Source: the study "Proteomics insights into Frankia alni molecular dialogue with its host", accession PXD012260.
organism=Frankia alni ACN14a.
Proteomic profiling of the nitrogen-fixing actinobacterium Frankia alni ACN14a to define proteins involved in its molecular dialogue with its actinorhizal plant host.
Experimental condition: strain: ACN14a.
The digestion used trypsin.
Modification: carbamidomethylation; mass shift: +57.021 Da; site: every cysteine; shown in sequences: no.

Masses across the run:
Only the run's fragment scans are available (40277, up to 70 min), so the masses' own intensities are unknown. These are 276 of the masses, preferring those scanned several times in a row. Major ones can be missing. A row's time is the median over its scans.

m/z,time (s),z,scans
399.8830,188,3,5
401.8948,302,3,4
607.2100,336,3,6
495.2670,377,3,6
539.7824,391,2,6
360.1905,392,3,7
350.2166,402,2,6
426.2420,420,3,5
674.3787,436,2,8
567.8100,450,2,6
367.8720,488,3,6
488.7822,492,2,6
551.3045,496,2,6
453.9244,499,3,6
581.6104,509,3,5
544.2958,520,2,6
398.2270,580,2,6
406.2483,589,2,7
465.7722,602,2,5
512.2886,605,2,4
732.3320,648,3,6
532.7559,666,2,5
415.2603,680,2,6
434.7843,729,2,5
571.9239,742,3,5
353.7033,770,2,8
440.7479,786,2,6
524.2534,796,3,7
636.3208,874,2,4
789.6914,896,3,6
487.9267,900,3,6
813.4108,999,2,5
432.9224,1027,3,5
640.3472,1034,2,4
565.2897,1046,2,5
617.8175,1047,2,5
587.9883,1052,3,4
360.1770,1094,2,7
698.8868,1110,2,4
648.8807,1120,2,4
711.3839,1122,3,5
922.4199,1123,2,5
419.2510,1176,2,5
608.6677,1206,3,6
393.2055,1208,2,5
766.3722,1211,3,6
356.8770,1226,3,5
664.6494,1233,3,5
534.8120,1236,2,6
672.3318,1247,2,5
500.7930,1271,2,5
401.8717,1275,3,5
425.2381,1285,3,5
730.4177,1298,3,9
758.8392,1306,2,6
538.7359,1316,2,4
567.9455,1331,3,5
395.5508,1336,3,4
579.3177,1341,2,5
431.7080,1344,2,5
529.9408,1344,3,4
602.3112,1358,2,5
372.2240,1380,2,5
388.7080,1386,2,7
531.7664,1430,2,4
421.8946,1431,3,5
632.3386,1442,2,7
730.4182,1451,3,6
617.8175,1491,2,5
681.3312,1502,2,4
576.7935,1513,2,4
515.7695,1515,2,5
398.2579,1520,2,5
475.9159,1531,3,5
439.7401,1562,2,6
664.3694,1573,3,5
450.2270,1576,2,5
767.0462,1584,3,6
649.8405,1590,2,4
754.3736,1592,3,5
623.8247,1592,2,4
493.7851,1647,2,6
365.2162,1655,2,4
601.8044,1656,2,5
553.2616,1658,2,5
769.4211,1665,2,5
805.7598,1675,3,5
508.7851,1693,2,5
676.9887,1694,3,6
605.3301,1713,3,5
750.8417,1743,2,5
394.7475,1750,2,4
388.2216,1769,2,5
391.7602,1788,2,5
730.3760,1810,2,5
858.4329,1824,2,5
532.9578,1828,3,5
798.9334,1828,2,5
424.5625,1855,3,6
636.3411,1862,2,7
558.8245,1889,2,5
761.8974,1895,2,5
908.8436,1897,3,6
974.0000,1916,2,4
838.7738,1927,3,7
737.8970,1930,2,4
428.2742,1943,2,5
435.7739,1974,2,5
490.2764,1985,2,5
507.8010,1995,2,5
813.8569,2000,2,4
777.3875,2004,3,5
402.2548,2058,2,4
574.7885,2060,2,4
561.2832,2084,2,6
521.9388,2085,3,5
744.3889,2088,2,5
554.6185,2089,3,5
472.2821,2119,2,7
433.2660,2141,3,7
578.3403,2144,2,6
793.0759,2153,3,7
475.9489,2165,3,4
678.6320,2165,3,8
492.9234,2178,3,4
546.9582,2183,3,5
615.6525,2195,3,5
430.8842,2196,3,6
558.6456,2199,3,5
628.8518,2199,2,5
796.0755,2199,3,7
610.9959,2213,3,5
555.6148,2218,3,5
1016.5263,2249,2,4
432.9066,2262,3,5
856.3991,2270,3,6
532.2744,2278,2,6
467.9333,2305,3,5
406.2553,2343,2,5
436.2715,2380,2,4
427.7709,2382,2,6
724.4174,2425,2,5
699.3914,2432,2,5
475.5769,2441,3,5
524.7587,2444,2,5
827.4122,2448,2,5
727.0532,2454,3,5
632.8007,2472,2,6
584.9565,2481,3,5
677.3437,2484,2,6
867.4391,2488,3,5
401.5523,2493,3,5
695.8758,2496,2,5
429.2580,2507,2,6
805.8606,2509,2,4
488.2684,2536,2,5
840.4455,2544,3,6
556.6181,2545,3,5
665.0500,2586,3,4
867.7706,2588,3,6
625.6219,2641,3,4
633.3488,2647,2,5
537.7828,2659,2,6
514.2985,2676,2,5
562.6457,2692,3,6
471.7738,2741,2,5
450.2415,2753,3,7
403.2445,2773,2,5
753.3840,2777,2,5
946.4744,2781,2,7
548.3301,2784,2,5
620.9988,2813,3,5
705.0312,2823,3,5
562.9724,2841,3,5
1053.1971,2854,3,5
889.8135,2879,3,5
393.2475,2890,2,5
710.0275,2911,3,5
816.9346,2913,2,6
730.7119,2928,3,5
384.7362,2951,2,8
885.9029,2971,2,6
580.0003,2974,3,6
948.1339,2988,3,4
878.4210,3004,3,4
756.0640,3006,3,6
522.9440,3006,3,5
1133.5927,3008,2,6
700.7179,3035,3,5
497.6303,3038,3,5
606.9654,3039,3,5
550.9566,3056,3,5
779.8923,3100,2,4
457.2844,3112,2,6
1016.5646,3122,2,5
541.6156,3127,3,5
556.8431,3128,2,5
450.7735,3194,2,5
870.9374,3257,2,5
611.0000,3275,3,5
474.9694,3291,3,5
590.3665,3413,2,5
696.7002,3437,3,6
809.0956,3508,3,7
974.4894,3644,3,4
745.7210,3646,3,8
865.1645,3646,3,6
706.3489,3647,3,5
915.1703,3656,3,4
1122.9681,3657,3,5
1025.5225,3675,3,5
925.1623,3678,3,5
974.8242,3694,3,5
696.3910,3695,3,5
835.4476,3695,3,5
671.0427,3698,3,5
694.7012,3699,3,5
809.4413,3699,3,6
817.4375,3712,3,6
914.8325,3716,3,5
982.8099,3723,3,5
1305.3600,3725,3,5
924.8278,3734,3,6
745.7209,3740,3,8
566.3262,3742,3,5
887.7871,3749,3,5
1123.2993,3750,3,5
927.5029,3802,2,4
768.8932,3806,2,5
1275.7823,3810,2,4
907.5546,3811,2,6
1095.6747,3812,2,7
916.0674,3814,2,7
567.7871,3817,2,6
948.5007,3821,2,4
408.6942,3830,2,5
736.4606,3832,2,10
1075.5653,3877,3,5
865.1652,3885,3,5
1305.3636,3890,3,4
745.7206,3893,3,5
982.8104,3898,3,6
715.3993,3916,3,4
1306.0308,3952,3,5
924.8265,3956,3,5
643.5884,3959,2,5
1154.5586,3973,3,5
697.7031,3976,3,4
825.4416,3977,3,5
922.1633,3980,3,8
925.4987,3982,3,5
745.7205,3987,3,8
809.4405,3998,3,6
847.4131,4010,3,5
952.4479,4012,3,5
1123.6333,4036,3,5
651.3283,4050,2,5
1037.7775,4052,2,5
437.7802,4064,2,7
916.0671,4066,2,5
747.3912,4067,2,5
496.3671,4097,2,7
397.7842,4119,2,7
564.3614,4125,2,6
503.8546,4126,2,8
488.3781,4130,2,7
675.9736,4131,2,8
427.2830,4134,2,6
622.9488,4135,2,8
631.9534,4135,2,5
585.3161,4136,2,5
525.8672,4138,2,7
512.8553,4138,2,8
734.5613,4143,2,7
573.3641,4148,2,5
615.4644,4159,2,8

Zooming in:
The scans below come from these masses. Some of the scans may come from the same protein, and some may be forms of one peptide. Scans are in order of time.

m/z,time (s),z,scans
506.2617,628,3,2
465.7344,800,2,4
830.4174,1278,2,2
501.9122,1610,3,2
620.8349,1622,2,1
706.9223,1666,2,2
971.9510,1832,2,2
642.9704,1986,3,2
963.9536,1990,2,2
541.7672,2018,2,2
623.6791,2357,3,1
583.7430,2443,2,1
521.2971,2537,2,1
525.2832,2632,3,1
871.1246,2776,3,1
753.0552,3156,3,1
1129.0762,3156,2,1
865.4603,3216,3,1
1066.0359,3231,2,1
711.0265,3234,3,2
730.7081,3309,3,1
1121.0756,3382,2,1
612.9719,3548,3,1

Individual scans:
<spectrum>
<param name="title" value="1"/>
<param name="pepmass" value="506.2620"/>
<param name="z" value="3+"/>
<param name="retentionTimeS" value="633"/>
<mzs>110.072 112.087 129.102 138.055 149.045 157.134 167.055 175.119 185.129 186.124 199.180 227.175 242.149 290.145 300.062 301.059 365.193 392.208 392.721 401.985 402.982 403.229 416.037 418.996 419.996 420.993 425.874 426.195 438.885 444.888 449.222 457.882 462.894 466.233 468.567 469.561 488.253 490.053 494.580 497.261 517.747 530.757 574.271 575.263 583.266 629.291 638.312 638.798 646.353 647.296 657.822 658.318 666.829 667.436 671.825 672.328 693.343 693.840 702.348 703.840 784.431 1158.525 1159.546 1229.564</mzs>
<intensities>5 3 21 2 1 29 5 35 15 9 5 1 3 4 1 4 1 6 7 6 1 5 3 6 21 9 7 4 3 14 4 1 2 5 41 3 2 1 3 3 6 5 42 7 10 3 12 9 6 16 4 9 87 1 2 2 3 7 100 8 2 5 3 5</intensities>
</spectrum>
Identified fragments:
| m/z | ion |
|---|---|
| 175.119 | y1 +R |
| 290.145 | y2 +D |
| 403.229 | y3 +L |
| 466.233 | y7(2+) |
| 530.757 | y8(2+) +E |
| 574.271 | y9(2+) +S |
| 638.312 | y10(2+) +K |
| 666.829 | y11(2+) +G |
| 444.888 | y11(3+) |
| 702.348 | y12(2+) +A |
| 468.567 | y12(3+) |
| 185.129 | b2 +IA |
| 242.149 | b3 +G |
| 629.291 | y5-NH3 |
| 657.822 | y11-H2O(2+) |
| 658.318 | y11-NH3(2+) |
| 693.343 | y12-H2O(2+) |
| 693.840 | y12-NH3(2+) |
| 157.134 | a2 |
| 186.124 | internal GK |
| 112.087 | R-NH3 immonium |
Candidate: IAGKSERENELDR
Certainty: almost certain, 99%
Alternatives: -

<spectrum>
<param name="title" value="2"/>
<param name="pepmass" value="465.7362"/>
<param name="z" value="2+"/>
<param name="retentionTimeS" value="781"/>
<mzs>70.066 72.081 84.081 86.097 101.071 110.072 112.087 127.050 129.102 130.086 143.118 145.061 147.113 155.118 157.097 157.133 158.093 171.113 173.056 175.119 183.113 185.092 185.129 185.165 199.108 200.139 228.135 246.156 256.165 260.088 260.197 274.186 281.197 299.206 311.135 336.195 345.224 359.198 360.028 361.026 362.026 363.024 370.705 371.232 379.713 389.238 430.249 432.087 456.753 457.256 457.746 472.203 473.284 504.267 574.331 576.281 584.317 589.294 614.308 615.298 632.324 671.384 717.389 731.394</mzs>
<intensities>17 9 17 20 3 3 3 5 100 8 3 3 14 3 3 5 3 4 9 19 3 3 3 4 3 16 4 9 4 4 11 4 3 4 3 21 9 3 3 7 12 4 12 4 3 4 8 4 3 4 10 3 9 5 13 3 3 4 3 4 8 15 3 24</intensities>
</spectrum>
Identified fragments:
| m/z | ion |
|---|---|
| 175.119 | y1 +R |
| 274.186 | y2 +V |
| 345.224 | y3 +A |
| 473.284 | y4 +Q |
| 574.331 | y5 +T |
| 671.384 | y6 +P |
| 336.195 | y6(2+) |
| 379.713 | y7(2+) +S |
| 173.056 | b2 +GD |
| 260.088 | b3 +S |
| 158.093 | y1-NH3 |
| 370.705 | y7-H2O(2+) |
| 145.061 | a2 |
| 70.066 | P immonium |
| 72.081 | V immonium |
| 101.071 | Q immonium |
| 112.087 | R-NH3 immonium |
Candidate: GDSPTQAVR
Certainty: almost certain, 99%
Alternatives: -
Probable co-eluting peptide: AKVQDELK/2 at m/z 465.77, with y1 147.113, b2 200.139, y2 260.197, b3 299.206, y3 389.238, y4 504.267, y5 632.324, y6 731.394

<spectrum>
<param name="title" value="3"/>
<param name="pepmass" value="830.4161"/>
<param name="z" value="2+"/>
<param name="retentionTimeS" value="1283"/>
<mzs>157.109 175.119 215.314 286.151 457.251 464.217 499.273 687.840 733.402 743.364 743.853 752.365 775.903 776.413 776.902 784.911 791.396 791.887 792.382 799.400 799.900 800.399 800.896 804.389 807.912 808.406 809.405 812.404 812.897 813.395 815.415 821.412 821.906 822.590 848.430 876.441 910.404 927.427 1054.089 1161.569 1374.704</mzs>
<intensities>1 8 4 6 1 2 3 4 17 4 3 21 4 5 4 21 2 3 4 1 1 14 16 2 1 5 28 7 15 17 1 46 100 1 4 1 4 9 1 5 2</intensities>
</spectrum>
Identified fragments:
| m/z | ion |
|---|---|
| 175.119 | y1 +R |
| 733.402 | y6 |
| 848.430 | y7 +D |
| 687.840 | y12(2+) |
| 752.365 | y13(2+) +E |
| 286.151 | b2 +RE |
| 499.273 | b4 +GR |
| 812.404 | b7 +PSE |
| 927.427 | b8 +D |
| 464.217 | b8(2+) |
| 743.364 | b13(2+) |
| 157.109 | y1-H2O |
| 743.853 | y13-NH3(2+) |
| 910.404 | b8-NH3 |
| 821.412 | precursor-H2O(2+) |
| 821.906 | precursor-NH3(2+) |
Candidate: REGRPSEDAILTCR
Certainty: highly likely, 90%
Alternatives: -

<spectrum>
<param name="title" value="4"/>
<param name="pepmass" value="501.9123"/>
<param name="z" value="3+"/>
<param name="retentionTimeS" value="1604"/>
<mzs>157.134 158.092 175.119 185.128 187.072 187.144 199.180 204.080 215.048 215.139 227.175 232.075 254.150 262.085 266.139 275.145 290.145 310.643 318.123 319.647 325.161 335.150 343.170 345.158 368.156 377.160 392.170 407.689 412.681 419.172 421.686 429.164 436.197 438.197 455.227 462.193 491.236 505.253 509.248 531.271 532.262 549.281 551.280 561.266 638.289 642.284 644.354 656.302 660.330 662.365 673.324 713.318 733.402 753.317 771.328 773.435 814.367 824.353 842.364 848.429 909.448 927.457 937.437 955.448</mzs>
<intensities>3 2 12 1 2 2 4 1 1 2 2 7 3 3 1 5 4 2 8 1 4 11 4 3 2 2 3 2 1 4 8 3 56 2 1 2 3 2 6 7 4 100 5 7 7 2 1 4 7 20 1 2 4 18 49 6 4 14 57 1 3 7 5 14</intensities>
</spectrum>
Compared with scan 3, the neutral mass is about 156.10 Da lighter. Recurring here: that scan's y1, y6 and y7. Moved by the same mass: that scan's b4 to 343.170 (b3 here), b7 to 656.302 (b6 here), b8 to 771.328 (b7 here).
Identified fragments:
| m/z | ion |
|---|---|
| 175.119 | y1 +R |
| 335.150 | y2 +C |
| 436.197 | y3 +T |
| 549.281 | y4 +L |
| 275.145 | y4(2+) |
| 662.365 | y5 +I |
| 733.402 | y6 +A |
| 848.429 | y7 +D |
| 187.072 | b2 +EG |
| 343.170 | b3 +R |
| 656.302 | b6 +PSE |
| 771.328 | b7 +D |
| 842.364 | b8 +A |
| 421.686 | b8(2+) |
| 955.448 | b9 +I |
| 158.092 | y1-NH3 |
| 318.123 | y2-NH3 |
| 419.172 | y3-NH3 |
| 531.271 | y4-H2O |
| 266.139 | y4-H2O(2+) |
| 644.354 | y5-H2O |
| 325.161 | b3-H2O |
| 509.248 | b5-H2O |
| 638.289 | b6-H2O |
| 319.647 | b6-H2O(2+) |
| 753.317 | b7-H2O |
| 377.160 | b7-H2O(2+) |
| 824.353 | b8-H2O |
| 412.681 | b8-H2O(2+) |
| 937.437 | b9-H2O |
| 814.367 | a8 |
| 927.457 | a9 |
| 157.134 | internal AI-CO |
| 185.128 | internal AI |
| 187.144 | internal LT-CO |
| 199.180 | internal IL-CO |
| 215.139 | internal LT |
| 227.175 | internal IL |
| 262.085 | internal TC |
| 429.164 | internal PSED |
Candidate: EGRPSEDAILTCR
Certainty: almost certain, 99%
Alternatives: -

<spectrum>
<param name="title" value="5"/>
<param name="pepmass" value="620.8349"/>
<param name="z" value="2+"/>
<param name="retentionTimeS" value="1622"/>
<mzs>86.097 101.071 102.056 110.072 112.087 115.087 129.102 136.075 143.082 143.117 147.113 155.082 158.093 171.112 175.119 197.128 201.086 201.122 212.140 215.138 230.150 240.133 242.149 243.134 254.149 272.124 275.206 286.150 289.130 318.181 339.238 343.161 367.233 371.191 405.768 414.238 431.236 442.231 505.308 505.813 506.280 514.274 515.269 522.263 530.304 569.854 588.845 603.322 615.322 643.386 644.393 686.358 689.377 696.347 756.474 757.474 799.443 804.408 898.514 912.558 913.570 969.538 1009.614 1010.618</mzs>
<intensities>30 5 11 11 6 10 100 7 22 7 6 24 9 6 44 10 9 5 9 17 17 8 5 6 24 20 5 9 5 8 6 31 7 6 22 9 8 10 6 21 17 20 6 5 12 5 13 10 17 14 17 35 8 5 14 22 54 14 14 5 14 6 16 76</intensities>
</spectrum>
Identified fragments:
| m/z | ion |
|---|---|
| 175.119 | y1 +R |
| 514.274 | y5 |
| 615.322 | y6 +T |
| 686.358 | y7 +A |
| 799.443 | y8 +I |
| 898.514 | y9 +V |
| 143.082 | b2 +AA |
| 272.124 | b3 +E |
| 343.161 | b4 +A |
| 442.231 | b5 +V |
| 158.093 | y1-NH3 |
| 115.087 | a2 |
| 414.238 | a5 |
| 371.191 | internal AEAV |
| 86.097 | L/I immonium |
| 102.056 | E immonium |
| 112.087 | R-NH3 immonium |
Candidate: AAEAVIATPAGNR
Certainty: almost certain, 99%
Alternatives: -

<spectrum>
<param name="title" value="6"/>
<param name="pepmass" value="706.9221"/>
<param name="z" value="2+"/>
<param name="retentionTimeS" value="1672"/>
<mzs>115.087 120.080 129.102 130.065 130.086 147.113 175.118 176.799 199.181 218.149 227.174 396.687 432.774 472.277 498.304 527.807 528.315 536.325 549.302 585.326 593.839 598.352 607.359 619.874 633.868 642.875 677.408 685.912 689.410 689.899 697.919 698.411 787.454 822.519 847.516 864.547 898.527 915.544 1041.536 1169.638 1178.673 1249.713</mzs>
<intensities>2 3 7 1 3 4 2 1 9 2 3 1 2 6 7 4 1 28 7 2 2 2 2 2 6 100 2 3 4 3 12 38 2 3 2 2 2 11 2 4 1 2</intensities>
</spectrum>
Identified fragments:
| m/z | ion |
|---|---|
| 147.113 | y1 +K |
| 218.149 | y2 +A |
| 549.302 | y5 +PSF |
| 915.544 | y8 +PLR |
| 536.325 | y9(2+) +R |
| 593.839 | y10(2+) +D |
| 227.174 | b2 +LI |
| 498.304 | b4 +DR |
| 864.547 | b7 +PLR |
| 432.774 | b7(2+) |
| 598.352 | b10(2+) +PSF |
| 633.868 | b11(2+) +A |
| 129.102 | y1-H2O |
| 130.086 | y1-NH3 |
| 527.807 | y9-NH3(2+) |
| 1169.638 | y10-NH3 |
| 585.326 | y10-NH3(2+) |
| 847.516 | b7-NH3 |
| 1178.673 | b10-NH3 |
| 1249.713 | b11-NH3 |
| 199.181 | a2 |
| 697.919 | precursor-H2O(2+) |
| 698.411 | precursor-NH3(2+) |
| 120.080 | F immonium |
Candidate: LIDRPLRPSFAK
Certainty: almost certain, 99%
Alternatives: -

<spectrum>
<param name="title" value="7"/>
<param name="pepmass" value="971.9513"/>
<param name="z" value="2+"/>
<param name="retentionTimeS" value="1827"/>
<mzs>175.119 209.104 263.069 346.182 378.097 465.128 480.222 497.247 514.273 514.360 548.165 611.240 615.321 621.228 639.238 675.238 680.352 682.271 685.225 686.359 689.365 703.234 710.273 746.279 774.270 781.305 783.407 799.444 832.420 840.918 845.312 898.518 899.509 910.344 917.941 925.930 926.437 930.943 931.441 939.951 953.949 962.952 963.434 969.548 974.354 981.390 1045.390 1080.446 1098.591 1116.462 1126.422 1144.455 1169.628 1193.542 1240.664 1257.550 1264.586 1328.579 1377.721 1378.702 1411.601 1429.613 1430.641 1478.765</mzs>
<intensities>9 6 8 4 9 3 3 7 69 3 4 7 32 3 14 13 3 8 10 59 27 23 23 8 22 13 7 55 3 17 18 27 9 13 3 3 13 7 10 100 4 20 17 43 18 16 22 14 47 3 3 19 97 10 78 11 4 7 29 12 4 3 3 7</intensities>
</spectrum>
Compared with scan 5, this peptide measures about 702.23 Da heavier. The peaks in common include that scan's y1, y5, y6, y7, y8 and y9. Moved by the same mass: scan 5's b2 to 845.312 (b8 here), b3 to 974.354 (b9 here), b4 to 1045.390 (b10 here), b5 to 1144.455 (b11 here).
Identified fragments:
| m/z | ion |
|---|---|
| 175.119 | y1 +R |
| 346.182 | y3 +GN |
| 514.273 | y5 +PA |
| 615.321 | y6 +T |
| 686.359 | y7 +A |
| 799.444 | y8 +I |
| 898.518 | y9 +V |
| 969.548 | y10 +A |
| 1098.591 | y11 +E |
| 1169.628 | y12 +A |
| 1240.664 | y13 +A |
| 1377.721 | y14 +H |
| 689.365 | y14(2+) |
| 1478.765 | y15 +T |
| 783.407 | y16(2+) +S |
| 840.918 | y17(2+) +D |
| 263.069 | b2 +M[Oxidation]D |
| 378.097 | b3 +D |
| 465.128 | b4 +S |
| 703.234 | b6 +TH |
| 774.270 | b7 +A |
| 845.312 | b8 +A |
| 974.354 | b9 +E |
| 1045.390 | b10 +A |
| 1144.455 | b11 +V |
| 1257.550 | b12 +I |
| 1328.579 | b13 +A |
| 1429.613 | b14 +T |
| 497.247 | y5-NH3 |
| 548.165 | b5-H2O |
| 639.238 | b6-CH4SO |
| 685.225 | b6-H2O |
| 710.273 | b7-CH4SO |
| 981.390 | b10-CH4SO |
| 1193.542 | b12-CH4SO |
| 1264.586 | b13-CH4SO |
| 675.238 | a6 |
| 746.279 | a7 |
| 1116.462 | a11 |
| 939.951 | precursor-CH4SO(2+) |
| 962.952 | precursor-H2O(2+) |
| 963.434 | precursor-NH3(2+) |
| 209.104 | internal HA |
Candidate: M[Oxidation]DDSTHAAEAVIATPAGNR
Certainty: almost certain, 99%
Alternatives: -

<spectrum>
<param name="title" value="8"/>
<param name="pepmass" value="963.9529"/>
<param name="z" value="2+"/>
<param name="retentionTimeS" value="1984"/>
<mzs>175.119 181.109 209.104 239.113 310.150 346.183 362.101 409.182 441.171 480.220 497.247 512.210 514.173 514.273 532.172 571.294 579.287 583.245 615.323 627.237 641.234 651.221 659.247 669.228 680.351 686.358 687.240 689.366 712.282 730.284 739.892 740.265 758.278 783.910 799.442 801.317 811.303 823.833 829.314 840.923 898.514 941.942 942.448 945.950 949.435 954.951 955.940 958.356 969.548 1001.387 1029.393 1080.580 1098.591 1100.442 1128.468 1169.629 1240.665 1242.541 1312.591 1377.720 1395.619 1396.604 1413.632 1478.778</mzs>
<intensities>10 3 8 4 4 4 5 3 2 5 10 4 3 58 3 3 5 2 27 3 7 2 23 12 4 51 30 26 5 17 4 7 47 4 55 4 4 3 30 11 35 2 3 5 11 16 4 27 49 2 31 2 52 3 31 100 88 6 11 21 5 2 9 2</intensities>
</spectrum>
Compared with scan 7, the neutral mass is about 16.00 Da lighter. Shared peaks include that scan's y10, y11, y12, y13, y14, y14(2+), y15 and y17(2+). Moved by the same mass: that scan's b3 to 362.101, b6 to 687.240, b7 to 758.278, b8 to 829.314, b9 to 958.356.
Identified fragments:
| m/z | ion |
|---|---|
| 175.119 | y1 +R |
| 346.183 | y3 +GN |
| 514.273 | y5 +PA |
| 615.323 | y6 +T |
| 686.358 | y7 +A |
| 799.442 | y8 +I |
| 898.514 | y9 +V |
| 969.548 | y10 +A |
| 1098.591 | y11 +E |
| 1169.629 | y12 +A |
| 1240.665 | y13 +A |
| 1377.720 | y14 +H |
| 689.366 | y14(2+) |
| 1478.778 | y15 +T |
| 739.892 | y15(2+) |
| 840.923 | y17(2+) +DS |
| 362.101 | b3 +MDD |
| 687.240 | b6 +STH |
| 758.278 | b7 +A |
| 829.314 | b8 +A |
| 958.356 | b9 +E |
| 1029.393 | b10 +A |
| 1128.468 | b11 +V |
| 1312.591 | b13 +IA |
| 1413.632 | b14 +T |
| 497.247 | y5-NH3 |
| 1080.580 | y11-H2O |
| 532.172 | b5-H2O |
| 669.228 | b6-H2O |
| 740.265 | b7-H2O |
| 811.303 | b8-H2O |
| 1395.619 | b14-H2O |
| 659.247 | a6 |
| 730.284 | a7 |
| 801.317 | a8 |
| 954.951 | precursor-H2O(2+) |
| 181.109 | internal HA-CO |
| 209.104 | internal HA |
| 239.113 | internal TH |
| 310.150 | internal THA |
| 409.182 | internal HAAE |
| 441.171 | internal DSTH |
Candidate: MDDSTHAAEAVIATPAGNR
Certainty: almost certain, 99%
Alternatives: -

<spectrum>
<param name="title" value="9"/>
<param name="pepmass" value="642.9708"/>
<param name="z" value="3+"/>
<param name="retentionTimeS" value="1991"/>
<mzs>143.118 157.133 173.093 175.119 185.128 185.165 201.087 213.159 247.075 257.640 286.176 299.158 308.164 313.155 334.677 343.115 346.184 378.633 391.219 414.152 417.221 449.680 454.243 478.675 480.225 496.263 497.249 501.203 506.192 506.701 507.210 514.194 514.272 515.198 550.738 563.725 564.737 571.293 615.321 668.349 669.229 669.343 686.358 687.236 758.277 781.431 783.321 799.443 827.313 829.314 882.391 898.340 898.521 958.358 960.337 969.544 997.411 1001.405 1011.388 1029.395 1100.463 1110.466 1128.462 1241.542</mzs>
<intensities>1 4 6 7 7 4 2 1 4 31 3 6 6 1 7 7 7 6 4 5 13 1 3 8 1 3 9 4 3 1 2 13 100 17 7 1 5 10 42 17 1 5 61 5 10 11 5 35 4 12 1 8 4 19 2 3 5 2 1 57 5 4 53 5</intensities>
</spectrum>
The same neutral mass as scan 8, in a different charge state and at about the same time. The peaks in common include that scan's b11, y1, y3, y5, y6, y7, y8 and y10.
Identified fragments:
| m/z | ion |
|---|---|
| 175.119 | y1 +R |
| 346.184 | y3 +GN |
| 417.221 | y4 +A |
| 514.272 | y5 +P |
| 257.640 | y5(2+) |
| 615.321 | y6 +T |
| 308.164 | y6(2+) |
| 686.358 | y7 +A |
| 799.443 | y8 +I |
| 969.544 | y10 +AV |
| 247.075 | b2 +MD |
| 687.236 | b6 |
| 758.277 | b7 +A |
| 829.314 | b8 +A |
| 958.358 | b9 +E |
| 1029.395 | b10 +A |
| 515.198 | b10(2+) |
| 1128.462 | b11 +V |
| 564.737 | b11(2+) |
| 1241.542 | b12 +I |
| 497.249 | y5-NH3 |
| 299.158 | y6-H2O(2+) |
| 668.349 | y7-H2O |
| 334.677 | y7-H2O(2+) |
| 781.431 | y8-H2O |
| 391.219 | y8-H2O(2+) |
| 669.229 | b6-H2O |
| 1011.388 | b10-H2O |
| 506.192 | b10-H2O(2+) |
| 1001.405 | a10 |
| 1100.463 | a11 |
| 157.133 | internal IA-CO |
| 173.093 | internal AT |
| 185.128 | internal IA |
| 185.165 | internal VI-CO |
| 201.087 | internal AE |
| 213.159 | internal VI |
| 286.176 | internal IAT |
Candidate: MDDSTHAAEAVIATPAGNR
Certainty: almost certain, 99%
Alternatives: -

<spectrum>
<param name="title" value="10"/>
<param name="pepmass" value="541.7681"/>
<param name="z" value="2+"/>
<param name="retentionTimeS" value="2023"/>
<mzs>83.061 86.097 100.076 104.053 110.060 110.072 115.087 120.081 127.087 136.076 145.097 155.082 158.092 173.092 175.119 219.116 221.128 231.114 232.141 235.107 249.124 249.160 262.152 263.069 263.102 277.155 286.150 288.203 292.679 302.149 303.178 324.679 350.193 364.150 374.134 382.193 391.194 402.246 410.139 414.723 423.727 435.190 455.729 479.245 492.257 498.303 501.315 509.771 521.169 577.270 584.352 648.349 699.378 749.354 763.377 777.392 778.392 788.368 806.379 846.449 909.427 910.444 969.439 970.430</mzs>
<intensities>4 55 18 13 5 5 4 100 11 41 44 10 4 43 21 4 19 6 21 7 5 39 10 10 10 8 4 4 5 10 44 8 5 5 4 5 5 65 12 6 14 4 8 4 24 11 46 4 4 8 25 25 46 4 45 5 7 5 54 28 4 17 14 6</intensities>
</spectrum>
Identified fragments:
| m/z | ion |
|---|---|
| 175.119 | y1 +R |
| 232.141 | y2 +G |
| 303.178 | y3 +A |
| 402.246 | y4 +V |
| 501.315 | y5 +V |
| 648.349 | y6 +M[Oxidation] |
| 324.679 | y6(2+) |
| 763.377 | y7 +D |
| 382.193 | y7(2+) |
| 910.444 | y8 +F |
| 455.729 | y8(2+) |
| 173.092 | b2 +AT |
| 435.190 | b4 +FD |
| 158.092 | y1-NH3 |
| 286.150 | y3-NH3 |
| 584.352 | y6-CH4SO |
| 292.679 | y6-CH4SO(2+) |
| 699.378 | y7-CH4SO |
| 350.193 | y7-CH4SO(2+) |
| 846.449 | y8-CH4SO |
| 423.727 | y8-CH4SO(2+) |
| 155.082 | b2-H2O |
| 302.149 | b3-H2O |
| 145.097 | a2 |
| 509.771 | precursor-CH4SO(2+) |
| 221.128 | internal TF-CO |
| 231.114 | internal TF-H2O |
| 235.107 | internal FD-CO |
| 249.124 | internal TF |
| 263.069 | internal DM[Oxidation] |
| 263.102 | internal FD |
| 364.150 | internal TFD |
| 410.139 | internal FDM[Oxidation] |
| 104.053 | M immonium |
| 120.081 | F immonium |
Candidate: ATFDM[Oxidation]VVAGR
Certainty: almost certain, 99%
Alternatives: -
Probable co-eluting peptide: IYGTAWESR/2 at m/z 541.77, with y2 262.152, b2 277.155, y3 391.194, y4 577.270, y6 749.354, y7 806.379, y8 969.439

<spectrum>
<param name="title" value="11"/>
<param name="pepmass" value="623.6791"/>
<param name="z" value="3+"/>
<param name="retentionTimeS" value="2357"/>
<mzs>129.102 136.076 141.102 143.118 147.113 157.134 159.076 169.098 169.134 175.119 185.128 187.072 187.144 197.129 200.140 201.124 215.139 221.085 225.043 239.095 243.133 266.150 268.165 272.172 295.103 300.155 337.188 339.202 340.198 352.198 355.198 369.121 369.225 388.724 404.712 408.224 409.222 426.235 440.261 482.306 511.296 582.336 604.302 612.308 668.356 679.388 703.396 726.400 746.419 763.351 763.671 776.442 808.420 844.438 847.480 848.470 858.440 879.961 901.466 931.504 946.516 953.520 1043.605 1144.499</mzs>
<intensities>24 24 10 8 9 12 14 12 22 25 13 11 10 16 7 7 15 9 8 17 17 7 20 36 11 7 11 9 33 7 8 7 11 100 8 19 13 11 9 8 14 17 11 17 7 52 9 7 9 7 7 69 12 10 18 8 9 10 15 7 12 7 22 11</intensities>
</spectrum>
Identified fragments:
| m/z | ion |
|---|---|
| 175.119 | y1 +R |
| 272.172 | y2 +P |
| 369.225 | y3 +P |
| 440.261 | y4 +A |
| 511.296 | y5 +A |
| 582.336 | y6 +A |
| 679.388 | y7 +P |
| 340.198 | y7(2+) |
| 776.442 | y8 +P |
| 388.724 | y8(2+) |
| 847.480 | y9 +A |
| 1043.605 | y11 +PV |
| 243.133 | b2 +IE |
| 668.356 | b7 |
| 352.198 | y3-NH3 |
| 726.400 | y16-NH3(2+) |
| 808.420 | b9-H2O |
| 215.139 | a2 |
| 141.102 | internal AP-CO |
| 159.076 | internal SA |
| 169.098 | internal AP |
| 169.134 | internal PV-CO |
| 197.129 | internal PV |
| 266.150 | internal APP |
| 268.165 | internal APV |
| 337.188 | internal APPA |
| 339.202 | internal APVA |
| 355.198 | internal SAPV |
| 408.224 | internal PPAAA |
| 426.235 | internal PVAAS |
Candidate: IESAPVAASPVAPPAAAPPR
Certainty: almost certain, 99%
Alternatives: -

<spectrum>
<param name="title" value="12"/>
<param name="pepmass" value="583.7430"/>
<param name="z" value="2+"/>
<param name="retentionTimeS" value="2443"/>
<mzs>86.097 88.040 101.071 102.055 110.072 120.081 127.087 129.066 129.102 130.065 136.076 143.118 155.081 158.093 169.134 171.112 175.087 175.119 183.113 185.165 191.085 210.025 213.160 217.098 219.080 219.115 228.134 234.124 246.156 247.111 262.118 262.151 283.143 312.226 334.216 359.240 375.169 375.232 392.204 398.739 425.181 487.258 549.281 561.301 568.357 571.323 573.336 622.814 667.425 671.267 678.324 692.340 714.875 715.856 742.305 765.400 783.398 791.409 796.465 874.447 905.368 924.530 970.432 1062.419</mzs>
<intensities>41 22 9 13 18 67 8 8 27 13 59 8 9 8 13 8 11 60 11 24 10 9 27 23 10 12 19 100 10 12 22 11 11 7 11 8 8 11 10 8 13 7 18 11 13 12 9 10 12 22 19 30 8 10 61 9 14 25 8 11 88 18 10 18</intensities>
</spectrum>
Identified fragments: no ion series assigned
Candidate: no confident match
Several fragments fit a peptide of similar m/z: GAVM[Oxidation]VMADLSR/2 at m/z 583.29, with b2 129.066, y1 175.119, b3 228.134, y2 262.151, b4 375.169, y3 375.232, y5 561.301, y6 692.340, y7 791.409

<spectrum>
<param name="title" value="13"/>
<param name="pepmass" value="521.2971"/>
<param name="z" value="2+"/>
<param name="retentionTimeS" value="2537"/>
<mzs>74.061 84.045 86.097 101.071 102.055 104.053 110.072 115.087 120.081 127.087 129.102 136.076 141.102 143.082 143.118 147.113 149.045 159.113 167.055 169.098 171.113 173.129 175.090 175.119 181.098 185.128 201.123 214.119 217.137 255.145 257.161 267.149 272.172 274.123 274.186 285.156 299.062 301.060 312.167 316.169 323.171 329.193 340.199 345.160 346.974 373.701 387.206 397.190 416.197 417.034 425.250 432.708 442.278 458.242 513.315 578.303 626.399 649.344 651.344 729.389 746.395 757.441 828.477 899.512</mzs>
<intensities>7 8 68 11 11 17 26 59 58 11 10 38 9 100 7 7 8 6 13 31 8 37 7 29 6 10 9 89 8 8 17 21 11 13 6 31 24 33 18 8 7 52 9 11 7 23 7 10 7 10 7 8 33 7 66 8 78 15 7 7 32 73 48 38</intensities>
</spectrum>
Identified fragments:
| m/z | ion |
|---|---|
| 175.119 | y1 +R |
| 272.172 | y2 +P |
| 329.193 | y3 +G |
| 442.278 | y4 +L |
| 513.315 | y5 +A |
| 257.161 | y5(2+) |
| 626.399 | y6 +L |
| 757.441 | y7 +M |
| 828.477 | y8 +A |
| 899.512 | y9 +A |
| 143.082 | b2 +AA |
| 214.119 | b3 +A |
| 285.156 | b4 +A |
| 416.197 | b5 +M |
| 255.145 | y2-NH3 |
| 312.167 | y3-NH3 |
| 425.250 | y4-NH3 |
| 267.149 | b4-H2O |
| 115.087 | a2 |
| 143.118 | internal LG-CO |
| 171.113 | internal LG |
| 185.128 | internal LA |
| 274.123 | internal AAM |
| 316.169 | internal AML |
| 345.160 | internal AAAM |
| 387.206 | internal AAML |
| 86.097 | L/I immonium |
| 104.053 | M immonium |
Candidate: AAAAMLALGPR
Certainty: almost certain, 99%
Alternatives: -

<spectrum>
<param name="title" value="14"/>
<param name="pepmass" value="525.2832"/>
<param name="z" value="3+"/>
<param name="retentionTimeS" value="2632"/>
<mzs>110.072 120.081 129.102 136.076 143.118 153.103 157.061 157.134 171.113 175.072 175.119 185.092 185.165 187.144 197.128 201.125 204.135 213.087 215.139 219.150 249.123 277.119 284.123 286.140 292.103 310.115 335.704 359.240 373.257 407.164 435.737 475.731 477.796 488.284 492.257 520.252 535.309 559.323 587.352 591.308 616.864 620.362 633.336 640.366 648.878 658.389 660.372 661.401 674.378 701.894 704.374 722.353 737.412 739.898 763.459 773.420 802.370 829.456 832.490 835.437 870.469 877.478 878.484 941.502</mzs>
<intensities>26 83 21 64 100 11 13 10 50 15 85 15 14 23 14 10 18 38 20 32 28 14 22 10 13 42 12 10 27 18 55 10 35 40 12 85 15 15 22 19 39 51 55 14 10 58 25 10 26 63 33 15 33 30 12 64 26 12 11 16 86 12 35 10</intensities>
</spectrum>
Identified fragments:
| m/z | ion |
|---|---|
| 175.119 | y1 +R |
| 373.257 | y3 +VV |
| 488.284 | y4 +D |
| 587.352 | y5 +V |
| 658.389 | y6 +A |
| 773.420 | y7 +D |
| 870.469 | y8 +P |
| 435.737 | y8(2+) |
| 941.502 | y9 +A |
| 310.115 | b3 +HGD |
| 407.164 | b4 +P |
| 520.252 | b5 +L |
| 633.336 | b6 +L |
| 704.374 | b7 +A |
| 292.103 | b3-H2O |
| 492.257 | a5 |
| 284.123 | internal APD |
| 286.140 | internal DAV |
| 110.072 | H immonium |
Candidate: HGDPLLAPDAVDVVR
Certainty: almost certain, 99%
Alternatives: -

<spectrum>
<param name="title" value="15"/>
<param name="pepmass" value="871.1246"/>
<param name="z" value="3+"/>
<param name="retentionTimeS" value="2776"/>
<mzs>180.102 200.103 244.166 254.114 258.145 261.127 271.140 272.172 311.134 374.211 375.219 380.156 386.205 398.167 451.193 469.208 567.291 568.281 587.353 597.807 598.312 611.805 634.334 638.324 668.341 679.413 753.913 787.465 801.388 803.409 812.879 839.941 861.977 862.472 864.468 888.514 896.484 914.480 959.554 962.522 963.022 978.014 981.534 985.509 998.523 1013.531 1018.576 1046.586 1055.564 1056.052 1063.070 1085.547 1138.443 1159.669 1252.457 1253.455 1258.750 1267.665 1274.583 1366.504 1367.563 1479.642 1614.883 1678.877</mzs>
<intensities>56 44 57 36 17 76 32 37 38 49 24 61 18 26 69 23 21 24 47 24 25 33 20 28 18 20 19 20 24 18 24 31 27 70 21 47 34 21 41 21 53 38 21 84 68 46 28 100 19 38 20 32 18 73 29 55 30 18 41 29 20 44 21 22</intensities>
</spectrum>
Identified fragments:
| m/z | ion |
|---|---|
| 244.166 | y2 +PK |
| 587.353 | y5 +SKQ |
| 787.465 | y7 +TV |
| 888.514 | y8 +T |
| 959.554 | y9 +A |
| 1046.586 | y10 +S |
| 1159.669 | y11 +L |
| 1258.750 | y12 +V |
| 753.913 | y14(2+) +TM[Oxidation] |
| 1678.877 | y16 +GD |
| 839.941 | y16(2+) |
| 896.484 | y17(2+) +L |
| 978.014 | y18(2+) +Y |
| 1013.531 | y19(2+) +A |
| 1063.070 | y20(2+) +V |
| 200.103 | b2 +QA |
| 271.140 | b3 +A |
| 1614.883 | y16-CH4SO |
| 981.534 | y19-CH4SO(2+) |
| 254.114 | b3-NH3 |
| 311.134 | b4-NH3 |
| 398.167 | b5-NH3 |
| 469.208 | b6-NH3 |
| 567.291 | b7-H2O |
| 638.324 | b8-H2O |
| 801.388 | b9-H2O |
| 914.480 | b10-H2O |
| 258.145 | internal SAV |
Candidate: QAAGSAVAYLGDTM[Oxidation]VLSATTVSKQPK selected as M+1
Certainty: almost certain, 99%
Alternatives: -

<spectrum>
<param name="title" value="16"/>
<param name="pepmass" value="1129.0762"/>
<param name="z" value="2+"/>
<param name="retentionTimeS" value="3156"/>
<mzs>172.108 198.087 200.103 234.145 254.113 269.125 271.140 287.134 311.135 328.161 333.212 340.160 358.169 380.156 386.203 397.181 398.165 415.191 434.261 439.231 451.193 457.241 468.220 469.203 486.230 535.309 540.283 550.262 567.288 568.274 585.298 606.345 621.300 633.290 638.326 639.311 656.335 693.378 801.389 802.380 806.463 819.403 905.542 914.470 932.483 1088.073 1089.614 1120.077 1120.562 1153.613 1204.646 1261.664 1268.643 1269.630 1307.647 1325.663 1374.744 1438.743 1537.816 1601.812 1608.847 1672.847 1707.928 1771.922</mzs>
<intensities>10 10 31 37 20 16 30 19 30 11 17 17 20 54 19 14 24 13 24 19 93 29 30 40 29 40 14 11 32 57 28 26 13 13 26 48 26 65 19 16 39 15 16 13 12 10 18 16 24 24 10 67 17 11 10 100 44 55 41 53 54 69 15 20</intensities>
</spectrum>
Identified fragments:
| m/z | ion |
|---|---|
| 234.145 | y2 +SK |
| 333.212 | y3 +V |
| 434.261 | y4 +T |
| 535.309 | y5 +T |
| 606.345 | y6 +A |
| 693.378 | y7 +S |
| 806.463 | y8 +L |
| 1153.613 | y11 +TM[Oxidation]V |
| 1268.643 | y12 +D |
| 1325.663 | y13 +G |
| 1438.743 | y14 +L |
| 1601.812 | y15 +Y |
| 1672.847 | y16 +A |
| 1771.922 | y17 +V |
| 200.103 | b2 +QA |
| 271.140 | b3 +A |
| 328.161 | b4 +G |
| 415.191 | b5 +S |
| 486.230 | b6 +A |
| 585.298 | b7 +V |
| 656.335 | b8 +A |
| 819.403 | b9 +Y |
| 932.483 | b10 +L |
| 1089.614 | y11-CH4SO |
| 1204.646 | y12-CH4SO |
| 1261.664 | y13-CH4SO |
| 1307.647 | y13-H2O |
| 1374.744 | y14-CH4SO |
| 1537.816 | y15-CH4SO |
| 1608.847 | y16-CH4SO |
| 254.113 | b3-NH3 |
| 311.135 | b4-NH3 |
| 397.181 | b5-H2O |
| 398.165 | b5-NH3 |
| 468.220 | b6-H2O |
| 469.203 | b6-NH3 |
| 567.288 | b7-H2O |
| 568.274 | b7-NH3 |
| 638.326 | b8-H2O |
| 639.311 | b8-NH3 |
| 801.389 | b9-H2O |
| 802.380 | b9-NH3 |
| 914.470 | b10-H2O |
| 172.108 | a2 |
| 1120.077 | precursor-H2O(2+) |
| 1120.562 | precursor-NH3(2+) |
| 287.134 | internal AAGS |
Candidate: QAAGSAVAYLGDTM[Oxidation]VLSATTVSK
Certainty: almost certain, 99%
Alternatives: -

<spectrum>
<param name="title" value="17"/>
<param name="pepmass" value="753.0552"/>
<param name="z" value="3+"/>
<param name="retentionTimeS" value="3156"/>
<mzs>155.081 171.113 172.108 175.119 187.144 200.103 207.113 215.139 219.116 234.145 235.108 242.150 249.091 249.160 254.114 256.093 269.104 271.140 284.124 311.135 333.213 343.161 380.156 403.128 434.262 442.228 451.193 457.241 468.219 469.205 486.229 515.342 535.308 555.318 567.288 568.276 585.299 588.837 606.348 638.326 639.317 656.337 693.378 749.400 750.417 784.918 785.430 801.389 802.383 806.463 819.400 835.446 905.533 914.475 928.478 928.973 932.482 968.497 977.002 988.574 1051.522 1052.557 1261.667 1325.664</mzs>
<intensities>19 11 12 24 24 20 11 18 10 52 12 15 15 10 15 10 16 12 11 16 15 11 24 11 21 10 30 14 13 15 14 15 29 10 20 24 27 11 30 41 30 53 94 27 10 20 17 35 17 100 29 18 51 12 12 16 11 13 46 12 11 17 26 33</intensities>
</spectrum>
Same neutral mass as scan 16, in a different charge state and at about the same time. Recurring here: scan 16's y2, y3, y4, y5, y6, y7, y8 and y13.
Identified fragments:
| m/z | ion |
|---|---|
| 234.145 | y2 +SK |
| 333.213 | y3 +V |
| 434.262 | y4 +T |
| 535.308 | y5 +T |
| 606.348 | y6 +A |
| 693.378 | y7 +S |
| 806.463 | y8 +L |
| 905.533 | y9 +V |
| 1052.557 | y10 +M[Oxidation] |
| 1325.664 | y13 +GDT |
| 200.103 | b2 +QA |
| 271.140 | b3 +A |
| 486.229 | b6 +GSA |
| 585.299 | b7 +V |
| 656.337 | b8 +A |
| 819.400 | b9 +Y |
| 932.482 | b10 +L |
| 988.574 | y10-CH4SO |
| 1261.667 | y13-CH4SO |
| 254.114 | b3-NH3 |
| 311.135 | b4-NH3 |
| 468.219 | b6-H2O |
| 469.205 | b6-NH3 |
| 567.288 | b7-H2O |
| 568.276 | b7-NH3 |
| 638.326 | b8-H2O |
| 801.389 | b9-H2O |
| 914.475 | b10-H2O |
| 172.108 | a2 |
| 171.113 | internal AV |
| 207.113 | internal AY-CO |
| 235.108 | internal AY |
| 242.150 | internal AVA |
| 249.091 | internal TM[Oxidation] |
Candidate: QAAGSAVAYLGDTM[Oxidation]VLSATTVSK
Certainty: highly likely, 90%
Alternatives: -

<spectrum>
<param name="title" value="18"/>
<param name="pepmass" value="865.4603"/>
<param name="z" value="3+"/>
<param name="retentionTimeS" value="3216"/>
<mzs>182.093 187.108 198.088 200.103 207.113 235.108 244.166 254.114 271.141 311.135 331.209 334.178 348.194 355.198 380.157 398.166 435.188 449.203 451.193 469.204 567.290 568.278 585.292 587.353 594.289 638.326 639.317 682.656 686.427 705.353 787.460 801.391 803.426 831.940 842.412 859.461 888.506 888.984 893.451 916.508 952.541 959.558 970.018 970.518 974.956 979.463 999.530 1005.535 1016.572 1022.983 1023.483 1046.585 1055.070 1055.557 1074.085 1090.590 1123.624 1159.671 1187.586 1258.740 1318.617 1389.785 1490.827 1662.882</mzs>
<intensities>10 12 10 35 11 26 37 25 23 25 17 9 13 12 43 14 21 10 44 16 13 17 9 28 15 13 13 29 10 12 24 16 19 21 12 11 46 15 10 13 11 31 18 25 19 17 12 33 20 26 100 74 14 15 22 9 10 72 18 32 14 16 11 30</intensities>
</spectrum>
Relative to scan 17, this peptide measures about 337.22 Da heavier. Shared peaks include that scan's b2 and b3. Moved by the same mass: scan 17's y10 to 1389.785 (y13 here), y13 to 1662.882 (y16 here).
Identified fragments:
| m/z | ion |
|---|---|
| 244.166 | y2 +PK |
| 587.353 | y5 +SKQ |
| 686.427 | y6 +V |
| 787.460 | y7 +T |
| 959.558 | y9 +AT |
| 1046.585 | y10 +S |
| 1159.671 | y11 +L |
| 1258.740 | y12 +V |
| 1389.785 | y13 +M |
| 1490.827 | y14 +T |
| 803.426 | y15(2+) +D |
| 1662.882 | y16 +G |
| 831.940 | y16(2+) |
| 970.018 | y18(2+) +YL |
| 1005.535 | y19(2+) +A |
| 1055.070 | y20(2+) +V |
| 1090.590 | y21(2+) +A |
| 200.103 | b2 +QA |
| 271.141 | b3 +A |
| 355.198 | y3-NH3 |
| 182.093 | b2-H2O |
| 254.114 | b3-NH3 |
| 311.135 | b4-NH3 |
| 398.166 | b5-NH3 |
| 469.204 | b6-NH3 |
| 567.290 | b7-H2O |
| 568.278 | b7-NH3 |
| 638.326 | b8-H2O |
| 639.317 | b8-NH3 |
| 801.391 | b9-H2O |
| 1318.617 | b14-H2O |
| 859.461 | precursor-H2O(3+) |
| 187.108 | internal VS |
| 207.113 | internal AY-CO |
| 235.108 | internal AY |
| 334.178 | internal VAY |
| 348.194 | internal AYL |
| 449.203 | internal YLGD |
| 970.518 | y18(2+)+i |
Candidate: QAAGSAVAYLGDTMVLSATTVSKQPK
Certainty: highly likely, 90%
Alternatives: -

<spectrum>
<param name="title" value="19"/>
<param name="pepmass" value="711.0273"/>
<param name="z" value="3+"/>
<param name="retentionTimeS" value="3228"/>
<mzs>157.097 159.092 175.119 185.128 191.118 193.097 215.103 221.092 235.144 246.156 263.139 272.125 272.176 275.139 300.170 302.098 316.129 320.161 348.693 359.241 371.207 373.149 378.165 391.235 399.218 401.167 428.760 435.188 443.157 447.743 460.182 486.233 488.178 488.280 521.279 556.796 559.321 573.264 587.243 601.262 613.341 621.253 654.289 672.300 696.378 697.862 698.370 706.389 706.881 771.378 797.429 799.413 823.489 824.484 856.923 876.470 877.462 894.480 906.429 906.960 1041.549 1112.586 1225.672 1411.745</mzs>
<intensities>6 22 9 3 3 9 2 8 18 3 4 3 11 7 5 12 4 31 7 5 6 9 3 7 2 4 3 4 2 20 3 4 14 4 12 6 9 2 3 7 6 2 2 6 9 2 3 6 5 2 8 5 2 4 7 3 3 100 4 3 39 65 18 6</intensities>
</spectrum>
Identified fragments:
| m/z | ion |
|---|---|
| 175.119 | y1 +R |
| 246.156 | y2 +A |
| 359.241 | y3 +L |
| 488.280 | y4 +E |
| 559.321 | y5 +A |
| 696.378 | y6 +H |
| 348.693 | y6(2+) |
| 797.429 | y7 +T |
| 399.218 | y7(2+) |
| 894.480 | y8 +P |
| 447.743 | y8(2+) |
| 1041.549 | y9 +F |
| 521.279 | y9(2+) |
| 1112.586 | y10 +A |
| 556.796 | y10(2+) |
| 1225.672 | y11 +I |
| 613.341 | y11(2+) |
| 1411.745 | y12 +W |
| 799.413 | y14(2+) +GE |
| 856.923 | y15(2+) +D |
| 157.097 | b2 +VG |
| 320.161 | b3 +Y |
| 876.470 | y8-H2O |
| 877.462 | y8-NH3 |
| 697.862 | y12-NH3(2+) |
| 573.264 | b6-H2O |
| 185.128 | internal IA |
| 193.097 | internal GY-CO |
| 215.103 | internal VD |
| 221.092 | internal GY |
| 235.144 | internal YV-CO |
| 263.139 | internal YV |
| 272.125 | internal VDG |
| 272.176 | internal WI-CO |
| 300.170 | internal WI |
| 302.098 | internal DGE |
| 316.129 | internal EW |
| 371.207 | internal WIA |
| 373.149 | internal GEW |
| 378.165 | internal YVD |
| 401.167 | internal VDGE |
| 435.188 | internal GYVD |
| 486.233 | internal GEWI |
| 488.178 | internal DGEW |
| 159.092 | W immonium |
| 698.370 | y12-NH3(2+)+i |
Candidate: VGYVDGEWIAFPTHAELAR
Certainty: almost certain, 99%
Alternatives: -

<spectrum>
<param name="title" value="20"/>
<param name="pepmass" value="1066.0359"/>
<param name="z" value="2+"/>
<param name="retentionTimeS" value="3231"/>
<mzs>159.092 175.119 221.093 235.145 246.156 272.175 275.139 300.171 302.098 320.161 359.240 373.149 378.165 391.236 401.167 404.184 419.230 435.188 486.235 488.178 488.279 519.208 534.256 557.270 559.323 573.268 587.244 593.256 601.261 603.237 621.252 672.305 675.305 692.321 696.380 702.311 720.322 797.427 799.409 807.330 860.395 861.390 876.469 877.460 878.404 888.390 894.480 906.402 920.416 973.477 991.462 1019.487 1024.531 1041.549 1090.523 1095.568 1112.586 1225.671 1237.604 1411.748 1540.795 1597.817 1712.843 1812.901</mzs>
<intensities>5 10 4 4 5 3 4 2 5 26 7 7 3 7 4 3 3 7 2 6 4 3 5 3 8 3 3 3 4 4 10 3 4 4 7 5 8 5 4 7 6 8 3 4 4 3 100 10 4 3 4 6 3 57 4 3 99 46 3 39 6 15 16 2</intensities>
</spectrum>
Same neutral mass as scan 19, at another charge and at about the same time. The peaks in common include that scan's y6, y7, y8, y9, y10, y11, y12 and y14(2+).
Identified fragments:
| m/z | ion |
|---|---|
| 175.119 | y1 +R |
| 246.156 | y2 +A |
| 359.240 | y3 +L |
| 488.279 | y4 +E |
| 559.323 | y5 +A |
| 696.380 | y6 +H |
| 797.427 | y7 +T |
| 894.480 | y8 +P |
| 1041.549 | y9 +F |
| 1112.586 | y10 +A |
| 1225.671 | y11 +I |
| 1411.748 | y12 +W |
| 1540.795 | y13 +E |
| 1597.817 | y14 +G |
| 799.409 | y14(2+) |
| 1712.843 | y15 +D |
| 320.161 | b3 +VGY |
| 419.230 | b4 +V |
| 534.256 | b5 +D |
| 720.322 | b7 +GE |
| 906.402 | b8 +W |
| 1019.487 | b9 +I |
| 1090.523 | b10 +A |
| 876.469 | y8-H2O |
| 877.460 | y8-NH3 |
| 1024.531 | y9-NH3 |
| 1095.568 | y10-NH3 |
| 573.268 | b6-H2O |
| 702.311 | b7-H2O |
| 888.390 | b8-H2O |
| 391.236 | a4 |
| 878.404 | a8 |
| 221.093 | internal GY |
| 272.175 | internal WI-CO |
| 300.171 | internal WI |
| 302.098 | internal DGE |
| 373.149 | internal GEW |
| 378.165 | internal YVD |
| 401.167 | internal VDGE |
| 435.188 | internal GYVD |
| 486.235 | internal GEWI |
| 488.178 | internal DGEW |
| 159.092 | W immonium |
Candidate: VGYVDGEWIAFPTHAELAR
Certainty: almost certain, 99%
Alternatives: -

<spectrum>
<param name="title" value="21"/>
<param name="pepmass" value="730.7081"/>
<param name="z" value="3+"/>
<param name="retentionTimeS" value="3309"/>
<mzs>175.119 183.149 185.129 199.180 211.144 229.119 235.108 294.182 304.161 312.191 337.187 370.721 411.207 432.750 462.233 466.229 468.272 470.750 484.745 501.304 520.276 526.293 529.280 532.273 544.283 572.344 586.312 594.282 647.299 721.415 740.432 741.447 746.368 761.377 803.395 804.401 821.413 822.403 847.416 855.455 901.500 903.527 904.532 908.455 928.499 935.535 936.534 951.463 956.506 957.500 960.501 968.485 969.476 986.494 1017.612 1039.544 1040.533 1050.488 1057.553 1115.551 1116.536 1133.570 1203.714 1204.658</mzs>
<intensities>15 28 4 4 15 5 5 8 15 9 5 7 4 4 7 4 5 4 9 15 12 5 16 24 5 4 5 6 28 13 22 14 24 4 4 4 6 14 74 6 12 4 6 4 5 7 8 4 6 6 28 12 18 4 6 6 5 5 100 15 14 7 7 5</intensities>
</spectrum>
Identified fragments:
| m/z | ion |
|---|---|
| 175.119 | y1 +R |
| 304.161 | y2 +E |
| 532.273 | y4 +VE |
| 647.299 | y5 +D |
| 746.368 | y6 +V |
| 847.416 | y7 +T |
| 960.501 | y8 +L |
| 1057.553 | y9 +P |
| 529.280 | y9(2+) |
| 986.494 | b8 |
| 1133.570 | b9 +F |
| 1039.544 | y9-H2O |
| 1040.533 | y9-NH3 |
| 520.276 | y9-H2O(2+) |
| 337.187 | b3-NH3 |
| 466.229 | b4-NH3 |
| 821.413 | b7-H2O |
| 822.403 | b7-NH3 |
| 968.485 | b8-H2O |
| 969.476 | b8-NH3 |
| 484.745 | b8-H2O(2+) |
| 1115.551 | b9-H2O |
| 1116.536 | b9-NH3 |
| 183.149 | internal PL-CO |
| 211.144 | internal PL |
| 229.119 | internal LD |
| 294.182 | internal PLT-H2O |
| 312.191 | internal PLT |
Candidate: QPKEQLDFFPLTVDVEER
Certainty: almost certain, 99%
Alternatives: -
Probable co-eluting peptide: ILGQNPQLALALTDPAAPASVK/3 at m/z 730.08, with y5 501.304, y6 572.344, y8 740.432, y9 855.455, b9 935.535, y10 956.506

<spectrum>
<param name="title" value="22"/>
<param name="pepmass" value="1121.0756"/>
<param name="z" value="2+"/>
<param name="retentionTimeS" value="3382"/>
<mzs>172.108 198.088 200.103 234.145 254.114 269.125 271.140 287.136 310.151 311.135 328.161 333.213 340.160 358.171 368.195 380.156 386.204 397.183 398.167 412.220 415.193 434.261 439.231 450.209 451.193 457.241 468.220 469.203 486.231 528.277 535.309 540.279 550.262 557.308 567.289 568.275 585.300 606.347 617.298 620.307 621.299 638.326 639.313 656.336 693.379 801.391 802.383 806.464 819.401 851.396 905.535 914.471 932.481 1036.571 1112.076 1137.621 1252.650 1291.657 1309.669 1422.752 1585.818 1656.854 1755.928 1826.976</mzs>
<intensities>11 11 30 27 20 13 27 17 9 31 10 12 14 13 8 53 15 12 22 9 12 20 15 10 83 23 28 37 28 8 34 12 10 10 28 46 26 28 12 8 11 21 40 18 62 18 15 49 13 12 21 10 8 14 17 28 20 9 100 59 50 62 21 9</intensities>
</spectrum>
Relative to scan 16, this peptide measures about 16.00 Da lighter. Recurring here: scan 16's b10, y2, y3, y4, y5, y6, y7 and y8. Moved by the same mass: scan 16's y11 to 1137.621, y12 to 1252.650, y13 to 1309.669, y14 to 1422.752, y15 to 1585.818.
Identified fragments:
| m/z | ion |
|---|---|
| 234.145 | y2 +SK |
| 333.213 | y3 +V |
| 434.261 | y4 +T |
| 535.309 | y5 +T |
| 606.347 | y6 +A |
| 693.379 | y7 +S |
| 806.464 | y8 +L |
| 905.535 | y9 +V |
| 1036.571 | y10 +M |
| 1137.621 | y11 +T |
| 1252.650 | y12 +D |
| 1309.669 | y13 +G |
| 1422.752 | y14 +L |
| 1585.818 | y15 +Y |
| 1656.854 | y16 +A |
| 1755.928 | y17 +V |
| 200.103 | b2 +QA |
| 271.140 | b3 +A |
| 328.161 | b4 +G |
| 415.193 | b5 +S |
| 486.231 | b6 +A |
| 585.300 | b7 +V |
| 656.336 | b8 +A |
| 819.401 | b9 +Y |
| 932.481 | b10 +L |
| 1291.657 | y13-H2O |
| 254.114 | b3-NH3 |
| 310.151 | b4-H2O |
| 311.135 | b4-NH3 |
| 397.183 | b5-H2O |
| 398.167 | b5-NH3 |
| 468.220 | b6-H2O |
| 469.203 | b6-NH3 |
| 567.289 | b7-H2O |
| 568.275 | b7-NH3 |
| 638.326 | b8-H2O |
| 639.313 | b8-NH3 |
| 801.391 | b9-H2O |
| 914.471 | b10-H2O |
| 172.108 | a2 |
| 557.308 | a7 |
| 1112.076 | precursor-H2O(2+) |
| 287.136 | internal AAGS |
Candidate: QAAGSAVAYLGDTMVLSATTVSK
Certainty: almost certain, 99%
Alternatives: -

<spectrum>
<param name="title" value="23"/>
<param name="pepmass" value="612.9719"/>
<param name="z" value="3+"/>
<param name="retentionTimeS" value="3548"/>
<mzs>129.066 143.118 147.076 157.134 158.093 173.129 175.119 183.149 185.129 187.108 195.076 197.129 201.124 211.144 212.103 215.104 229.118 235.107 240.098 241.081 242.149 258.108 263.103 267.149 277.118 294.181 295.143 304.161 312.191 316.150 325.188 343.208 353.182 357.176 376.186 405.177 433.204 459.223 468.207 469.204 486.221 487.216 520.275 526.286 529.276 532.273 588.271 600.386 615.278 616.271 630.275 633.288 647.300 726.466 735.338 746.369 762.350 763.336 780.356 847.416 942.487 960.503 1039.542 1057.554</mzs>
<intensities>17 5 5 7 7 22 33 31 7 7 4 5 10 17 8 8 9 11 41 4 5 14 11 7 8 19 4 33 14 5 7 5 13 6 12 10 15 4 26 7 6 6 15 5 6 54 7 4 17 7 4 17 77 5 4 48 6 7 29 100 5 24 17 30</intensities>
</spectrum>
Against scan 21, the neutral mass is about 353.21 Da lighter. Shared peaks include that scan's y2, y4, y5, y6, y7, y8, y9 and y9(2+). Moved by the same mass: that scan's b8 to 633.288 (b5 here), b9 to 780.356 (b6 here).
Identified fragments:
| m/z | ion |
|---|---|
| 175.119 | y1 +R |
| 304.161 | y2 +E |
| 433.204 | y3 +E |
| 532.273 | y4 +V |
| 647.300 | y5 +D |
| 746.369 | y6 +V |
| 847.416 | y7 +T |
| 960.503 | y8 +L |
| 1057.554 | y9 +P |
| 529.276 | y9(2+) |
| 258.108 | b2 +EQ |
| 486.221 | b4 +LD |
| 633.288 | b5 +F |
| 780.356 | b6 +F |
| 158.093 | y1-NH3 |
| 630.275 | y5-NH3 |
| 942.487 | y8-H2O |
| 1039.542 | y9-H2O |
| 520.275 | y9-H2O(2+) |
| 240.098 | b2-H2O |
| 241.081 | b2-NH3 |
| 353.182 | b3-H2O |
| 468.207 | b4-H2O |
| 615.278 | b5-H2O |
| 762.350 | b6-H2O |
| 763.336 | b6-NH3 |
| 173.129 | internal TV-CO |
| 183.149 | internal PL-CO |
| 187.108 | internal VD-CO |
| 201.124 | internal TV |
| 211.144 | internal PL |
| 215.104 | internal VD |
| 229.118 | internal LD |
| 235.107 | internal DF-CO |
| 242.149 | internal QL |
| 263.103 | internal DF |
| 267.149 | internal FF-CO |
| 294.181 | internal PLT-H2O |
| 295.143 | internal FF |
| 312.191 | internal PLT |
| 316.150 | internal TVD |
| 357.176 | internal QLD |
| 376.186 | internal LDF |
| 526.286 | internal PLTVD |
Candidate: EQLDFFPLTVDVEER
Certainty: almost certain, 99%
Alternatives: -

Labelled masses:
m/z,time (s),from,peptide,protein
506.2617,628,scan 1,IAGKSERENELDR,pnp
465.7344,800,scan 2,GDSPTQAVR,thiD
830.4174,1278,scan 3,REGRPSEDAILTCR,pnp
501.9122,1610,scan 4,EGRPSEDAILTCR,pnp
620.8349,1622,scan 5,AAEAVIATPAGNR,pnp
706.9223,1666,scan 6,LIDRPLRPSFAK,pnp
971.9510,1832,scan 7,M[Oxidation]DDSTHAAEAVIATPAGNR,pnp
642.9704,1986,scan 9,MDDSTHAAEAVIATPAGNR,pnp
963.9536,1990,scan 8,MDDSTHAAEAVIATPAGNR,pnp
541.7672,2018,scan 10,ATFDM[Oxidation]VVAGR,pnp
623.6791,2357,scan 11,IESAPVAASPVAPPAAAPPR,thiD
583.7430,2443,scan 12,unassigned,-
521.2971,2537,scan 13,AAAAMLALGPR,thiD
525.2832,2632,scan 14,HGDPLLAPDAVDVVR,thiD
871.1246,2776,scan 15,QAAGSAVAYLGDTM[Oxidation]VLSATTVSKQPK selected as M+1,pnp
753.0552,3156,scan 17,QAAGSAVAYLGDTM[Oxidation]VLSATTVSK,pnp
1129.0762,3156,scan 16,QAAGSAVAYLGDTM[Oxidation]VLSATTVSK,pnp
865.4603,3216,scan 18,QAAGSAVAYLGDTMVLSATTVSKQPK,pnp
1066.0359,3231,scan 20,VGYVDGEWIAFPTHAELAR,pnp
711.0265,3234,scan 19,VGYVDGEWIAFPTHAELAR,pnp
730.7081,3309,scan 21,QPKEQLDFFPLTVDVEER,pnp
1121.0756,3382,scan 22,QAAGSAVAYLGDTMVLSATTVSK,pnp
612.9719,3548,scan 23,EQLDFFPLTVDVEER,pnp

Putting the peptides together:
- Scans 1, 3, 4, 5, 6, 7, 8, 9, 10, 15, 16, 17, 18, 19, 20, 21, 22 and 23: 12 peptides of Polyribonucleotide nucleotidyltransferase (pnp, Q0RDT1). These scans cover residues 1-19, 31-71, 85-110, 159-187 and 285-297 of its 729 residues.
- Scans 2, 11, 13 and 14: 4 peptides of Bifunctional: hydroxy-methylpyrimidine kinase (HMP kinase) hydroxy-phosphomethylpyrimidine kinase (HMP-P kinase) (thiD, Q0RDL7). These scans cover residues 15-34, 140-154, 188-198 and 252-260 of its 291 residues.